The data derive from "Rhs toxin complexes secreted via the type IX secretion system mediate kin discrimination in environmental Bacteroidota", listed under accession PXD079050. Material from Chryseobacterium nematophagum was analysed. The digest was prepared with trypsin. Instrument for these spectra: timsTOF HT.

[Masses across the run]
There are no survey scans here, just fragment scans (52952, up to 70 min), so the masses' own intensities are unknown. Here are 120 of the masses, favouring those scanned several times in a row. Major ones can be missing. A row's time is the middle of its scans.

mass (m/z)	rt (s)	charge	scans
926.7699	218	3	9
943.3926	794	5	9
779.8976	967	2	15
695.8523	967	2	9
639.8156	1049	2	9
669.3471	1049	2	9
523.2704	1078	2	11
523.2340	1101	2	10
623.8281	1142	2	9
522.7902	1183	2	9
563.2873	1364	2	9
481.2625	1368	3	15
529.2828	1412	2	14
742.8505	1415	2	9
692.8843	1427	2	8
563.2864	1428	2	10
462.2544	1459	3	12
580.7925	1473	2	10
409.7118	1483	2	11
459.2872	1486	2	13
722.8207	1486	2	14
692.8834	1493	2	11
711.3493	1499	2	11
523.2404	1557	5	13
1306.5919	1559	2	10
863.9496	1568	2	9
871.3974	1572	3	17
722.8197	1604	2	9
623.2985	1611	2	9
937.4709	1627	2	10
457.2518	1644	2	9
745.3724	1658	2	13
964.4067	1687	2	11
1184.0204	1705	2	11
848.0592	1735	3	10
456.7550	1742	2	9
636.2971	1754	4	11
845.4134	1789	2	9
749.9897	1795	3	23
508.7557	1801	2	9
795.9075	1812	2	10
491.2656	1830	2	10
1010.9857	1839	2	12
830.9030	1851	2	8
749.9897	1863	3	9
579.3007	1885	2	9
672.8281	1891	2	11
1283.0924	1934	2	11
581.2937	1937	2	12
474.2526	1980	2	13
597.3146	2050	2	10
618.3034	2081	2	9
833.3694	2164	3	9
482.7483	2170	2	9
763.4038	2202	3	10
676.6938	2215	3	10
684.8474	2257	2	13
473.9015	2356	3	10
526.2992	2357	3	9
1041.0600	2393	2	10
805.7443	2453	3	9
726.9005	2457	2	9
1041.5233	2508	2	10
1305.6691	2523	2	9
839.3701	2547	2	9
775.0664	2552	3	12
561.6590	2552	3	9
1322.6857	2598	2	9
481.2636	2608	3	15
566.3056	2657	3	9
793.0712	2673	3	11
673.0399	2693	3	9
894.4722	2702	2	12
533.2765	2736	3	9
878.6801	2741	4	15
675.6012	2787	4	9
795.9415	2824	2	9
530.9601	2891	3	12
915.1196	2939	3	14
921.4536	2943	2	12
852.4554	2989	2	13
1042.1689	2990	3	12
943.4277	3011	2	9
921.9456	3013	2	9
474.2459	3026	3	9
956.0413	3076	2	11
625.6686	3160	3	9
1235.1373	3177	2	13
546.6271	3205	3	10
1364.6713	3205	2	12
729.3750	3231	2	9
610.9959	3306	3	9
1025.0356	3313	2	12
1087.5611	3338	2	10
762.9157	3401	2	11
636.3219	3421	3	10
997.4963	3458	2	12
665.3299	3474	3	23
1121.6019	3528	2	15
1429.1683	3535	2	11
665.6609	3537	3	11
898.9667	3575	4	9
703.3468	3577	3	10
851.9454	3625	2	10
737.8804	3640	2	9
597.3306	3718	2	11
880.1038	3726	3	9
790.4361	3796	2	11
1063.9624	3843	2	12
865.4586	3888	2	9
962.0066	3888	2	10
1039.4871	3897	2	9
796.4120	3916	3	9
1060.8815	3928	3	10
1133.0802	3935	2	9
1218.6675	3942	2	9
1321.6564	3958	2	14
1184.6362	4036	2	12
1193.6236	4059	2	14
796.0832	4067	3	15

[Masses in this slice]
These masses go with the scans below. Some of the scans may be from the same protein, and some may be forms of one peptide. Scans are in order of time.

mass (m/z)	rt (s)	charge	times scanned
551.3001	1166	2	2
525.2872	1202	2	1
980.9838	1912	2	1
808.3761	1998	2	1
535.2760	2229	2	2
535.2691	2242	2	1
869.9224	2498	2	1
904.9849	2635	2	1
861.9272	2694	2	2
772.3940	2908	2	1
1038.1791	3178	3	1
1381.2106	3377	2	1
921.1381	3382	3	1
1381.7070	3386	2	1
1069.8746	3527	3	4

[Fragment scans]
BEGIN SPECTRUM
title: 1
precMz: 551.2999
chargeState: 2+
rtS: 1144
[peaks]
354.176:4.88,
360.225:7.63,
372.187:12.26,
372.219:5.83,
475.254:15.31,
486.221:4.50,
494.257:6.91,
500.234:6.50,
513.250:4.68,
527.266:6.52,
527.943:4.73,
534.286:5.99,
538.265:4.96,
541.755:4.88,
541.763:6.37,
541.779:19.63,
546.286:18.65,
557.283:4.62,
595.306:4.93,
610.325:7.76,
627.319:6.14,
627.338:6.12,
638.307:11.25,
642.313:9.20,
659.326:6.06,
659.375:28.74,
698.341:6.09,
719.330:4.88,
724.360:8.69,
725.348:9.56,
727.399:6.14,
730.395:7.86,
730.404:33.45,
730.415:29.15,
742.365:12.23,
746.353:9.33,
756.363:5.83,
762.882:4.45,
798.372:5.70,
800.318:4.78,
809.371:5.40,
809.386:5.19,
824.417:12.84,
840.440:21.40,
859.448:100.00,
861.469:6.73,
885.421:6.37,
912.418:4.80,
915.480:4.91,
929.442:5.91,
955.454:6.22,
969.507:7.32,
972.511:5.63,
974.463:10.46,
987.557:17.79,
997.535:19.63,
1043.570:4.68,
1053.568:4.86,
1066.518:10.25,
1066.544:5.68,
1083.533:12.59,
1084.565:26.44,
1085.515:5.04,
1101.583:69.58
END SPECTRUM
Potential peptides:
* NKEALADVNK (prob. 99%)
Source protein: Tetratricopeptide repeat protein (D1632_09375, A0A3M7LE93)
Fragment matches: 354.176 -> b3-18 | 360.225 -> y3 | 372.187 -> b3 | 475.254 -> y4 | 546.286 -> y5 | 610.325 -> b6-17 | 627.338 -> b6 | 659.375 -> y6 | 724.360 -> b7-18 | 725.348 -> b7-17 | 730.404 -> y7 | 742.365 -> b7 | 824.417 -> b8-17 | 859.448 -> y8 | 987.557 -> y9 | 1101.583 -> precursor

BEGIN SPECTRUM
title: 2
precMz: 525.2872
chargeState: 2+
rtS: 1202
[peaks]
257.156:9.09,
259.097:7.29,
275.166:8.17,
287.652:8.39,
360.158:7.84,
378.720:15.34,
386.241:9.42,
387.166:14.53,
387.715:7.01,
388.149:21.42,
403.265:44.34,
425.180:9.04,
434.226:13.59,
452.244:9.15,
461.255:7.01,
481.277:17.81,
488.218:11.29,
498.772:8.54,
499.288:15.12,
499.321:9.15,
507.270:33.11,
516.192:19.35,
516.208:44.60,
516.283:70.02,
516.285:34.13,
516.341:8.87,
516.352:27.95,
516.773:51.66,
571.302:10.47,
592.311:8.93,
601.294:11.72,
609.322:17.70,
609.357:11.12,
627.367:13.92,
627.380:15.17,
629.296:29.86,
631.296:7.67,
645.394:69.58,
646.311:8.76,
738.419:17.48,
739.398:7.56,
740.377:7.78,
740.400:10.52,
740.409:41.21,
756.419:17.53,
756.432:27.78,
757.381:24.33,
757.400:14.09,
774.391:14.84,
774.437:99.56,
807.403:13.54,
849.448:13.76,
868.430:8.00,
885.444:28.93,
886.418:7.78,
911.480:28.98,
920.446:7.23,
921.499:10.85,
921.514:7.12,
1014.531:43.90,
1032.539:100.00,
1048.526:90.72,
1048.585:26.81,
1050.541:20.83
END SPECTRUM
Potential peptides:
* QFEEIKQK (prob. 99%)
Source protein: UDP-N-acetylenolpyruvoylglucosamine reductase (murB, A0A3M7LA59)
Fragment matches: 275.166 -> y2 | 378.720 -> y6-18^2+ | 386.241 -> y3-17 | 387.166 -> b3-18 | 387.715 -> y6^2+ | 388.149 -> b3-17 | 403.265 -> y3 | 452.244 -> y7-18^2+ | 461.255 -> y7^2+ | 499.288 -> int(EIKQ) | 499.321 -> y4-17 | 516.208 -> b4-18 | 516.283 -> precursor-18^2+ | 516.352 -> y4 | 516.773 -> precursor-17^2+ | 627.380 -> y5-18 | 629.296 -> b5-18 | 645.394 -> y5 | 756.419 -> y6-18 | 757.381 -> b6-18 | 757.400 -> y6-17 | 774.437 -> y6 | 885.444 -> b7-18 | 886.418 -> b7-17 | 921.499 -> y7

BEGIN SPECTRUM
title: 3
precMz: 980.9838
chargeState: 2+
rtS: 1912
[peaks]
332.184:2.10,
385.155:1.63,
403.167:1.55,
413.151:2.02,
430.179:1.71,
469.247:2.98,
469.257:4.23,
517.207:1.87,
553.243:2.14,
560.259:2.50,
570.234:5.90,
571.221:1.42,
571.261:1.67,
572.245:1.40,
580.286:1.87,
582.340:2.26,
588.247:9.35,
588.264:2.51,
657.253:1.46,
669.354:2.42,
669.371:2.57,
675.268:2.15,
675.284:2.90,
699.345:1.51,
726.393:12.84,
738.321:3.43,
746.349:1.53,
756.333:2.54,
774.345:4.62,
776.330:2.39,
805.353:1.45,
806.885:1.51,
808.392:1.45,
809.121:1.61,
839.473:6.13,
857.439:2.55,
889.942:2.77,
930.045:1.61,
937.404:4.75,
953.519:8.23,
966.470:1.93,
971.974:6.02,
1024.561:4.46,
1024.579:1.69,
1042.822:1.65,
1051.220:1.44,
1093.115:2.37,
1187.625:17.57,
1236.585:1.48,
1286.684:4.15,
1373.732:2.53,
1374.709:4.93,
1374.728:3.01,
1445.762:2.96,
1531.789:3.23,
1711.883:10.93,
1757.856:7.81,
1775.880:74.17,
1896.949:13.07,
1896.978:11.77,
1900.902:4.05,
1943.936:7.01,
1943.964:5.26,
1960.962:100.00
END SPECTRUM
Potential peptides:
* ANPM[Oxidation]SASVYANLGSIHGQK (prob. 99%)
Source protein: Tetratricopeptide repeat protein (D1632_09375, A0A3M7LE93)
Fragment matches: 403.167 -> int(PM[Oxidation]SA) | 413.151 -> b4-17 | 430.179 -> b4 | 469.247 -> y4 | 517.207 -> b5 | 570.234 -> b6-18 | 571.221 -> b6-17 | 582.340 -> y5 | 588.247 -> b6 | 669.371 -> y6 | 675.284 -> b7 | 726.393 -> y7 | 746.349 -> a8 | 756.333 -> b8-18 | 774.345 -> b8 | 806.885 -> b16-17^2+ | 839.473 -> y8 | 937.404 -> b9 | 953.519 -> y9 | 971.974 -> precursor-18^2+ | 1024.561 -> y10 | 1187.625 -> y11 | 1286.684 -> y12 | 1373.732 -> y13 | 1374.728 -> y13 M+1 | 1531.789 -> y15 | 1711.883 -> y17-64 | 1757.856 -> y17-18 | 1775.880 -> y17 | 1960.962 -> precursor

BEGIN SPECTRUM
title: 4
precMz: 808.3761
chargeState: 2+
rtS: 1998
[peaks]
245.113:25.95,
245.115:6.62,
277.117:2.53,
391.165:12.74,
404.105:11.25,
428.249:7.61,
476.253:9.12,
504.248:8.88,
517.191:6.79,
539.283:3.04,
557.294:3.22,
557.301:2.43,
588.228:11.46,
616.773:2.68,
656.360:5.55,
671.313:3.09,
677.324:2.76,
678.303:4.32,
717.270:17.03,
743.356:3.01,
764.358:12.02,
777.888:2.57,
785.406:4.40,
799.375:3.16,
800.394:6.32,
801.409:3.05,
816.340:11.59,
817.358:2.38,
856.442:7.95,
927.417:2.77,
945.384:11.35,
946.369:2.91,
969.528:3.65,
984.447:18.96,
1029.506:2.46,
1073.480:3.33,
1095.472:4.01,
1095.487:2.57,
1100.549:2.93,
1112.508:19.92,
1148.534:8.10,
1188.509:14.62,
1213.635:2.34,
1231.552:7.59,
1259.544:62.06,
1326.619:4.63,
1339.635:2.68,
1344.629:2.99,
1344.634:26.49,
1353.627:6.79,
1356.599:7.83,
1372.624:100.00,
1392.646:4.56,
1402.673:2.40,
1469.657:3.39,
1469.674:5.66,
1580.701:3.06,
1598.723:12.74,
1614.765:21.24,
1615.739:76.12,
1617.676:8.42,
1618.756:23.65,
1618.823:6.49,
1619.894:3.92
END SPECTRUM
Potential peptides:
* FENIQGYSNGEMVK (prob. 90%)
Source protein: UDP-N-acetylenolpyruvoylglucosamine reductase (murB, A0A3M7LA59)
Fragment matches: 277.117 -> b2 | 391.165 -> b3 | 476.253 -> a4 | 504.248 -> b4 | 671.313 -> b6-18 | 677.324 -> y6 | 764.358 -> y7 | 799.375 -> precursor-18^2+ | 927.417 -> y8 | 984.447 -> y9 | 1095.472 -> y10-17 | 1112.508 -> y10 | 1339.635 -> y12 | 1469.657 -> b13 | 1615.739 -> precursor

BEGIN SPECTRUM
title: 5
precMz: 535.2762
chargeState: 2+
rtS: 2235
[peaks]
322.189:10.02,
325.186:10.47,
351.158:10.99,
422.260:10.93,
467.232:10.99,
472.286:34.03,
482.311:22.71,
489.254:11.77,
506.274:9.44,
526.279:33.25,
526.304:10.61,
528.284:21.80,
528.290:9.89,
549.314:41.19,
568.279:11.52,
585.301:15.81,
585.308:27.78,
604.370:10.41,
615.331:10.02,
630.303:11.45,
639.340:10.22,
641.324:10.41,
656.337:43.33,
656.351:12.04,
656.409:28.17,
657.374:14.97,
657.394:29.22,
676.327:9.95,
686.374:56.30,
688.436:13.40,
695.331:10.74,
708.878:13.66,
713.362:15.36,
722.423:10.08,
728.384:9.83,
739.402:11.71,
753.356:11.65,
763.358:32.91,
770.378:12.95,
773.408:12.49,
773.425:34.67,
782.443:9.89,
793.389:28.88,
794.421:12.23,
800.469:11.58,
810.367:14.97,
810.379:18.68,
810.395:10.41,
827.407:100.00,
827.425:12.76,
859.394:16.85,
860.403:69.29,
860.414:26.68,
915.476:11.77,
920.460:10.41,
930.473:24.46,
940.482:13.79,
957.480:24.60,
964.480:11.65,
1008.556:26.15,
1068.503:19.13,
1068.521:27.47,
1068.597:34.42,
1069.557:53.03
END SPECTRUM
Potential peptides:
* EIGNAGSFFK (prob. 90%)
Source protein: UDP-N-acetylenolpyruvoylglucosamine reductase (murB, A0A3M7LA59)
Fragment matches: 528.284 -> y4 | 568.279 -> y5-17 | 585.301 -> y5 | 656.337 -> y6 | 753.356 -> y7-17 | 770.378 -> y7 | 810.379 -> y8-17 | 827.407 -> y8 | 940.482 -> y9

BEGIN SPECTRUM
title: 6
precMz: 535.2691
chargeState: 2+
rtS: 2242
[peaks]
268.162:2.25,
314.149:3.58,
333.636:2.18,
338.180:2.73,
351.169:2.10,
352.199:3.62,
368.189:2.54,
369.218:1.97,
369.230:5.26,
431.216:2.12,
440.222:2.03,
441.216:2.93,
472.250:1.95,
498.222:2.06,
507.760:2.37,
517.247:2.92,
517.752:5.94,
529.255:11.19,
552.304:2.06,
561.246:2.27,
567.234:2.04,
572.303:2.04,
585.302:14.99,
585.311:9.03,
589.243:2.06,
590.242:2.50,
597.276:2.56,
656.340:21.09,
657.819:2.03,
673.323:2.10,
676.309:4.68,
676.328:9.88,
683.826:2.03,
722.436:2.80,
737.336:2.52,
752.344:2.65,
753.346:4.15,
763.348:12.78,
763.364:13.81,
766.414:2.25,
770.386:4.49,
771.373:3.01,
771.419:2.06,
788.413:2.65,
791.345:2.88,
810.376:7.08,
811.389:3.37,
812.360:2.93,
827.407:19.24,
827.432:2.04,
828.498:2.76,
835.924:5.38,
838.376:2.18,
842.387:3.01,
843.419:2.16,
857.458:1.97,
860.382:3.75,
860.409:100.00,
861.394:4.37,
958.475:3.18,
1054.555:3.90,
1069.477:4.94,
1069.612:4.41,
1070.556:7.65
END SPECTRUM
Same precursor as scan 5 and at about the same time. Recurring here: scan 5's y5, y6, y7 and y8.
Potential peptides:
* EIGNAGSFFK (prob. 90%)
Source protein: UDP-N-acetylenolpyruvoylglucosamine reductase (murB, A0A3M7LA59)
Fragment matches: 585.302 -> y5 | 656.340 -> y6 | 753.346 -> y7-17 | 770.386 -> y7 | 810.376 -> y8-17 | 827.407 -> y8

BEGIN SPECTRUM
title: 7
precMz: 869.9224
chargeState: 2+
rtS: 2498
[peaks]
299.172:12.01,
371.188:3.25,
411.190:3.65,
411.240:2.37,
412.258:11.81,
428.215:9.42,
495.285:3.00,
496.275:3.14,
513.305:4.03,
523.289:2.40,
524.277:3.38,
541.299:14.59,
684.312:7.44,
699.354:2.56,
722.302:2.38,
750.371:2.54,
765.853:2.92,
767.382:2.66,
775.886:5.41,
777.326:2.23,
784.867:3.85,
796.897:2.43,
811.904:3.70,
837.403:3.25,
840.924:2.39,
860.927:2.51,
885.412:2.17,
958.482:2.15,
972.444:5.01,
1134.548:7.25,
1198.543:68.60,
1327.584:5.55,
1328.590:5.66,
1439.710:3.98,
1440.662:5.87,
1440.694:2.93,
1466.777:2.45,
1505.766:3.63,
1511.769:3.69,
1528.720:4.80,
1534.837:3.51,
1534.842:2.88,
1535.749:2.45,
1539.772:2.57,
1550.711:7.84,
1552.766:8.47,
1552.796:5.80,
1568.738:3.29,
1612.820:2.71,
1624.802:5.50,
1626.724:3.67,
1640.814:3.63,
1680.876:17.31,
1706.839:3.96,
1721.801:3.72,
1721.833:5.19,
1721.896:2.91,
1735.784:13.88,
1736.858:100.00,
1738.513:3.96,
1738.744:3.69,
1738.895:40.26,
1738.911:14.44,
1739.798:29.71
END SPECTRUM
Potential peptides:
* GLQIEPESADM[Oxidation]YLTR (prob. 99%)
Source protein: Tetratricopeptide repeat protein (D1632_09375, A0A3M7LE93)
Fragment matches: 299.172 -> b3 | 412.258 -> b4 | 513.305 -> a5 | 523.289 -> b5-18 | 524.277 -> b5-17 | 541.299 -> b5 | 699.354 -> y5 | 750.371 -> b7-17 | 784.867 -> y13^2+ | 837.403 -> b8-17 | 860.927 -> precursor-18^2+ | 885.412 -> y7 | 972.444 -> y8 | 1134.548 -> y10-64 | 1198.543 -> y10 | 1327.584 -> y11 | 1328.590 -> y11 M+1 | 1440.662 -> y12 | 1550.711 -> y13-18 | 1568.738 -> y13

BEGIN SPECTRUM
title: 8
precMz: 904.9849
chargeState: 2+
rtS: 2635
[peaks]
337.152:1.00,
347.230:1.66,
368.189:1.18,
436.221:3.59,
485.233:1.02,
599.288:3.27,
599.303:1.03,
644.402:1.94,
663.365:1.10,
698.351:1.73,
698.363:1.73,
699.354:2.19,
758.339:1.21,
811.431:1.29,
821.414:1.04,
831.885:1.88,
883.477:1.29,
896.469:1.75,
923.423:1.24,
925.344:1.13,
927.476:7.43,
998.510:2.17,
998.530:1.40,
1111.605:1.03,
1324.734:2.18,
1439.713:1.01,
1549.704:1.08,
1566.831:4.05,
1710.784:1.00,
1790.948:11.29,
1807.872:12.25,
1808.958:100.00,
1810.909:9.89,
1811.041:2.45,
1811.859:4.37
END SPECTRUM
Potential peptides:
* EIGNAGSFFKNPSISLK (prob. 90%)
Source protein: UDP-N-acetylenolpyruvoylglucosamine reductase (murB, A0A3M7LA59)
Fragment matches: 347.230 -> y3 | 485.233 -> b5 | 644.402 -> y6 | 758.339 -> b8-18 | 896.469 -> precursor-17^2+ | 923.423 -> b9 | 1324.734 -> y12 | 1566.831 -> y15 | 1808.958 -> precursor

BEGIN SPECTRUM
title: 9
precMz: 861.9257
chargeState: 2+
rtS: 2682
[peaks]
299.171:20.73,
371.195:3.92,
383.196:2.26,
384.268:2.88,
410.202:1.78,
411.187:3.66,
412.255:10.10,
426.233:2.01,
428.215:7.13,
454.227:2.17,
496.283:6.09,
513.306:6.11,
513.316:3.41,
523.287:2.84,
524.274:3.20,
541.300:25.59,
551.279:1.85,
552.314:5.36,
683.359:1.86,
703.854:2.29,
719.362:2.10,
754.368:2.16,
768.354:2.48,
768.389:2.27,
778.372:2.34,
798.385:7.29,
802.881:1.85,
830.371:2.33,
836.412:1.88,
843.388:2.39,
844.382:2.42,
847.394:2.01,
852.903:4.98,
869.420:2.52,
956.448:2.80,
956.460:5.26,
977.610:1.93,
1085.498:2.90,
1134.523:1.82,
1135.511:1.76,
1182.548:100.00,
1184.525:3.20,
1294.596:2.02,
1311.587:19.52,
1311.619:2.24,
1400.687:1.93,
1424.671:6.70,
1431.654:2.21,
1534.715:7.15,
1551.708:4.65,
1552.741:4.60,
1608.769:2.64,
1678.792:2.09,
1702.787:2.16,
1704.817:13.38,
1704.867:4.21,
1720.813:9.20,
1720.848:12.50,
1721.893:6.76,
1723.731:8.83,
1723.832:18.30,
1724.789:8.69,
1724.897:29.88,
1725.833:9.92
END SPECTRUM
Against scan 7, the neutral mass is about 15.99 Da lighter. Recurring here: scan 7's b3, b4 and b5. Shifted by that mass: that scan's y5 to 683.359, y7 to 869.420, y8 to 956.448, y10 to 1182.548, y11 to 1311.587.
Potential peptides:
* GLQIEPESADMYLTR (prob. 99%)
Source protein: Tetratricopeptide repeat protein (D1632_09375, A0A3M7LE93)
Fragment matches: 299.171 -> b3 | 371.195 -> int(QIE) | 412.255 -> b4 | 513.306 -> a5 | 523.287 -> b5-18 | 524.274 -> b5-17 | 541.300 -> b5 | 552.314 -> y4 | 683.359 -> y5 | 768.354 -> y13-17^2+ | 798.385 -> y6 | 836.412 -> b8-18 | 852.903 -> precursor-18^2+ | 869.420 -> y7 | 956.448 -> y8 | 1085.498 -> y9 | 1182.548 -> y10 | 1311.587 -> y11 | 1424.671 -> y12 | 1534.715 -> y13-18 | 1552.741 -> y13

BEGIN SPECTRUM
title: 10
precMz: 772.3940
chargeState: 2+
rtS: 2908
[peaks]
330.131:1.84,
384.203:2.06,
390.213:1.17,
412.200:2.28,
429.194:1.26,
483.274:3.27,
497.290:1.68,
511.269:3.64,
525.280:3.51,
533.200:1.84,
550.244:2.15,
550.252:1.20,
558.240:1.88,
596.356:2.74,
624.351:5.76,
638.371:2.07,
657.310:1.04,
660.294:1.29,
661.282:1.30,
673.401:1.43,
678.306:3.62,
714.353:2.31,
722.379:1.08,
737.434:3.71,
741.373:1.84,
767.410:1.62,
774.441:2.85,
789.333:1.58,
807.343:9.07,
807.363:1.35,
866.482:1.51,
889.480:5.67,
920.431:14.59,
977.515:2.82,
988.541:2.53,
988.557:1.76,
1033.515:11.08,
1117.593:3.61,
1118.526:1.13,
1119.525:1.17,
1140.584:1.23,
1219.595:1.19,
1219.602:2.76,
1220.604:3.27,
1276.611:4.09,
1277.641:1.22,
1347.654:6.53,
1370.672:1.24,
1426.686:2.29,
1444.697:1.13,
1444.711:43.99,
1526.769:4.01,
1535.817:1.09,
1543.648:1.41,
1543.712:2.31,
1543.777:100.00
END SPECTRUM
Potential peptides:
* VPAGWLIEQC[Carbamidomethyl]GWK (prob. 99%)
Source protein: UDP-N-acetylenolpyruvoylglucosamine reductase (murB, A0A3M7LA59)
Fragment matches: 390.213 -> y3 | 412.200 -> int(PAGW) | 483.274 -> a5 | 511.269 -> b5 | 525.280 -> int(PAGWL) | 550.244 -> y4 | 596.356 -> a6 | 624.351 -> b6 | 638.371 -> int(PAGWLI) | 661.282 -> y5-17 | 678.306 -> y5 | 714.353 -> y12-17^2+ | 737.434 -> b7 | 789.333 -> y6-18 | 807.343 -> y6 | 866.482 -> b8 | 920.431 -> y7 | 977.515 -> b9-17 | 1033.515 -> y8 | 1219.595 -> y9 | 1276.611 -> y10 | 1347.654 -> y11 | 1426.686 -> y12-18 | 1444.697 -> y12 | 1543.777 -> precursor

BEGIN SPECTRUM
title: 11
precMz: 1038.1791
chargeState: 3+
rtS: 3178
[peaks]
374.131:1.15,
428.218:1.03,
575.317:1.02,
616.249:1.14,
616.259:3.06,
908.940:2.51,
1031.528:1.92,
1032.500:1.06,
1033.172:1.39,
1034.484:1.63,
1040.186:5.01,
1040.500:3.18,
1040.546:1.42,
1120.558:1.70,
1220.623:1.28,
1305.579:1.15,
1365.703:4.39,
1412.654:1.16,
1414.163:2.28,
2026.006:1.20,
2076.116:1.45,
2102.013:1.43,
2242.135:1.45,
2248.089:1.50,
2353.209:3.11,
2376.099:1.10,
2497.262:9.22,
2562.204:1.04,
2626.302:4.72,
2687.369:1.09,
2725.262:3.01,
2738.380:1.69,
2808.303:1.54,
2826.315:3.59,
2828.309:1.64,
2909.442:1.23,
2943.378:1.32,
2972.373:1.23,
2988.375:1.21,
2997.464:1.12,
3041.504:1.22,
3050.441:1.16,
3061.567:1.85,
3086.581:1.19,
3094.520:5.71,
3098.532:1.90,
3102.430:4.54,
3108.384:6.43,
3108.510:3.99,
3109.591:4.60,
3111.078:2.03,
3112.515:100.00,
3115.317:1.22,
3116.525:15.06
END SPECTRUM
Potential peptides:
* NSGDLEGSLQDYNQLISEKPESLLYSGR (prob. 90%)
Source protein: Tetratricopeptide repeat protein (D1632_09375, A0A3M7LE93)
Fragment matches: 374.131 -> b4 | 575.317 -> y10^2+ | 616.259 -> b6 | 1032.500 -> precursor-17^3+ | 1120.558 -> y19^2+ | 1220.623 -> y21^2+ | 1365.703 -> y12 | 2353.209 -> y20 | 2497.262 -> y22 | 2626.302 -> y23 | 3112.515 -> precursor

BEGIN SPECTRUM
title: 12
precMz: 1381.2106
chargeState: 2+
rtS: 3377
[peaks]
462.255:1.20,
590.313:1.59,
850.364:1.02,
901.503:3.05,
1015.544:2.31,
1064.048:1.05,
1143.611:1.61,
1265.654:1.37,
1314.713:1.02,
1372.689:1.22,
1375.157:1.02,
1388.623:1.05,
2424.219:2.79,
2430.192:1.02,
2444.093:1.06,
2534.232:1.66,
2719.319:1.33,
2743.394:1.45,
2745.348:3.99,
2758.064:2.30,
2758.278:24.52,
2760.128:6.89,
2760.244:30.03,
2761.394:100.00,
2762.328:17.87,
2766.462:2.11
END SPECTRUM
Potential peptides:
* TEYGAIQSELENLGIQNPTIQEVSK (prob. 90%)
Source protein: UDP-N-acetylenolpyruvoylglucosamine reductase (murB, A0A3M7LA59)
Fragment matches: 462.255 -> y4 | 590.313 -> y5 | 901.503 -> y8 | 1015.544 -> y9 | 1064.048 -> y19^2+ | 1143.611 -> y10 | 1372.689 -> precursor-17^2+ | 2761.394 -> precursor

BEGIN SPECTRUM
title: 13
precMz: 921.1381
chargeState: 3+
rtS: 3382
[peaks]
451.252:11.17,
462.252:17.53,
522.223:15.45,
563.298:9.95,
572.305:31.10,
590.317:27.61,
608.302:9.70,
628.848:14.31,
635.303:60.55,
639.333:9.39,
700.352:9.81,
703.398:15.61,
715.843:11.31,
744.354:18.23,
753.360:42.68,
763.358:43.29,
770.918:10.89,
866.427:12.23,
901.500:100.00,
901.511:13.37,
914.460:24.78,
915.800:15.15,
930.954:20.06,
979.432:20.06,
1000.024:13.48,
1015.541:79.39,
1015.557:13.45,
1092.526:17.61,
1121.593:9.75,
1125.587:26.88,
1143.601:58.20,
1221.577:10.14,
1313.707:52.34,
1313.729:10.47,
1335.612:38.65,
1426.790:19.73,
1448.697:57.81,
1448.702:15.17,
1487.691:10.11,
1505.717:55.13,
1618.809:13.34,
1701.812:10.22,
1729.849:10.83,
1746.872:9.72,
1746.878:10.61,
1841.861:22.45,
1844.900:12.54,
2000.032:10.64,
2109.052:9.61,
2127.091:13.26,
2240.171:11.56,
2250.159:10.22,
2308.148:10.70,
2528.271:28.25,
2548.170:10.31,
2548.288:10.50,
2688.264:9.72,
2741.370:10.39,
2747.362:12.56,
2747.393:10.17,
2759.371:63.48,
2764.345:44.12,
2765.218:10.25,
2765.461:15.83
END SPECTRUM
Same neutral mass as scan 12, at another charge and at about the same time. Shared peaks include scan 12's y4, y5, y8, y9 and y10.
Potential peptides:
* TEYGAIQSELENLGIQNPTIQEVSK (prob. 99%)
Source protein: UDP-N-acetylenolpyruvoylglucosamine reductase (murB, A0A3M7LA59)
Fragment matches: 451.252 -> y8^2+ | 462.252 -> y4 | 522.223 -> b5 | 563.298 -> y10-18^2+ | 572.305 -> y10^2+ | 590.317 -> y5 | 628.848 -> y11^2+ | 635.303 -> b6 | 703.398 -> y6 | 763.358 -> b7 | 770.918 -> y14^2+ | 901.500 -> y8 | 979.432 -> b9 | 1000.024 -> y18^2+ | 1015.541 -> y9 | 1092.526 -> b10 | 1125.587 -> y10-18 | 1143.601 -> y10 | 1221.577 -> b11 | 1313.707 -> y12 | 1335.612 -> b12 | 1426.790 -> y13 | 1448.697 -> b13 | 1487.691 -> b14-18 | 1505.717 -> b14 | 1618.809 -> b15 | 1729.849 -> b16-17 | 1746.872 -> b16 | 2109.052 -> y19-18 | 2127.091 -> y19 | 2240.171 -> y20 | 2528.271 -> b23

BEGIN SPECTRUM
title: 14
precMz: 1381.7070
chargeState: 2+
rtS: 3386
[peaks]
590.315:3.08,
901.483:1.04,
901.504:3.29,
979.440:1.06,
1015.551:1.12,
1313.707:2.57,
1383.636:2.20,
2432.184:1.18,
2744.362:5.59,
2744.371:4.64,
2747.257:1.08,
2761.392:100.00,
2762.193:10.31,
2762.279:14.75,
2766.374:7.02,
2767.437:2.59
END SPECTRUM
Potential peptides:
* TEYGAIQSELENLGIQNPTIQEVSK isolated at M+1 (prob. 55%)
Source protein: UDP-N-acetylenolpyruvoylglucosamine reductase (murB, A0A3M7LA59), if the peptide is right
Fragment matches: 590.315 -> y5 | 901.504 -> y8 | 979.440 -> b9 | 1015.551 -> y9 | 1313.707 -> y12 | 2761.392 -> precursor

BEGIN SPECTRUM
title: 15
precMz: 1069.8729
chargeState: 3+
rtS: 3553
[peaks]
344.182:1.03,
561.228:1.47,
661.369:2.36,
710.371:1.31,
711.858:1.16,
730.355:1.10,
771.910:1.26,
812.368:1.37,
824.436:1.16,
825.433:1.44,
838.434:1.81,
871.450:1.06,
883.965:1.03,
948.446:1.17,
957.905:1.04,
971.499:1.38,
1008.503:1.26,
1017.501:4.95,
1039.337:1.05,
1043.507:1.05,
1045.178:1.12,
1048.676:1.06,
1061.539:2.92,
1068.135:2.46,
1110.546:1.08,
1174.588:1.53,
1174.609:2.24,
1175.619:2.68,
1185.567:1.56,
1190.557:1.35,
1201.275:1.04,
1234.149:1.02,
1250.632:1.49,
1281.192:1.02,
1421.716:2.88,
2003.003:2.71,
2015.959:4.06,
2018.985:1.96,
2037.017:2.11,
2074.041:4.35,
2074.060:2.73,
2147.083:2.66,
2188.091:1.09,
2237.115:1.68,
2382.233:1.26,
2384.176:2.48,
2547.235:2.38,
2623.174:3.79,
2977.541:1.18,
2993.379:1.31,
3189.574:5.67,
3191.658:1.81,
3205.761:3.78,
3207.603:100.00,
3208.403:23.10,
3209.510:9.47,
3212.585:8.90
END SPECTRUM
Potential peptides:
* NYGGLENLSLIPGNVGTSPMQNIGAYGTEIK (prob. 60%)
Source protein: UDP-N-acetylenolpyruvoylglucosamine reductase (murB, A0A3M7LA59), if the peptide is right
Fragment matches: 710.371 -> y6 | 838.434 -> y8 | 948.446 -> b9 | 1008.503 -> y20-18^2+ | 1017.501 -> y20^2+ | 1043.507 -> b10-18 | 1061.539 -> b10 | 1174.609 -> b11 | 1175.619 -> y11-18 | 1421.716 -> y13 | 2015.959 -> y20-18 | 2147.083 -> y21 | 3207.603 -> precursor
Likely co-fragmented peptide: EGIHAQQKEPMIGVNQELAYFYPELFR, charge 3, m/z 1069.87; its peaks: 661.369 -> y5 | 824.436 -> y6 | 971.499 -> y7 | 2003.003 -> b18 | 2074.041 -> b19 | 2237.115 -> b20 | 2384.176 -> b21 | 2547.235 -> b22

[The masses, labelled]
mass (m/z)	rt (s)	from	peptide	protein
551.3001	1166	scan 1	NKEALADVNK	Tetratricopeptide repeat protein (A0A3M7LE93)
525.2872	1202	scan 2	QFEEIKQK	murB
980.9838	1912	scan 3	ANPM[Oxidation]SASVYANLGSIHGQK	Tetratricopeptide repeat protein (A0A3M7LE93)
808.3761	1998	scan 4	FENIQGYSNGEMVK	murB
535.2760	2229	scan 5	EIGNAGSFFK	murB
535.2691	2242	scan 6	EIGNAGSFFK	murB
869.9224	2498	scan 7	GLQIEPESADM[Oxidation]YLTR	Tetratricopeptide repeat protein (A0A3M7LE93)
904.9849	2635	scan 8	EIGNAGSFFKNPSISLK	murB
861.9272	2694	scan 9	GLQIEPESADMYLTR	Tetratricopeptide repeat protein (A0A3M7LE93)
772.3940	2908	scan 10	VPAGWLIEQC[Carbamidomethyl]GWK	murB
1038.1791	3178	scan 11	NSGDLEGSLQDYNQLISEKPESLLYSGR	Tetratricopeptide repeat protein (A0A3M7LE93)
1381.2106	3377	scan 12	TEYGAIQSELENLGIQNPTIQEVSK	murB
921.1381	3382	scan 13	TEYGAIQSELENLGIQNPTIQEVSK	murB
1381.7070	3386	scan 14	TEYGAIQSELENLGIQNPTIQEVSK isolated at M+1 (uncertain)	murB, if the peptide is right
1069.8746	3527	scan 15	NYGGLENLSLIPGNVGTSPMQNIGAYGTEIK (uncertain)	murB, if the peptide is right

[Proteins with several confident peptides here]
- Scans 1, 3, 7, 9 and 11: 4 peptides of Tetratricopeptide repeat protein (D1632_09375, A0A3M7LE93). These scans cover residues 84-102, 115-129, 169-196 and 206-215 of its 272 residues.
- Scans 2, 4, 5, 6, 8, 10, 12 and 13: 6 peptides of UDP-N-acetylenolpyruvoylglucosamine reductase (murB, A0A3M7LA59). These scans cover residues 192-216 and 231-282 of its 337 residues. Scans 14 and 15 may belong here too.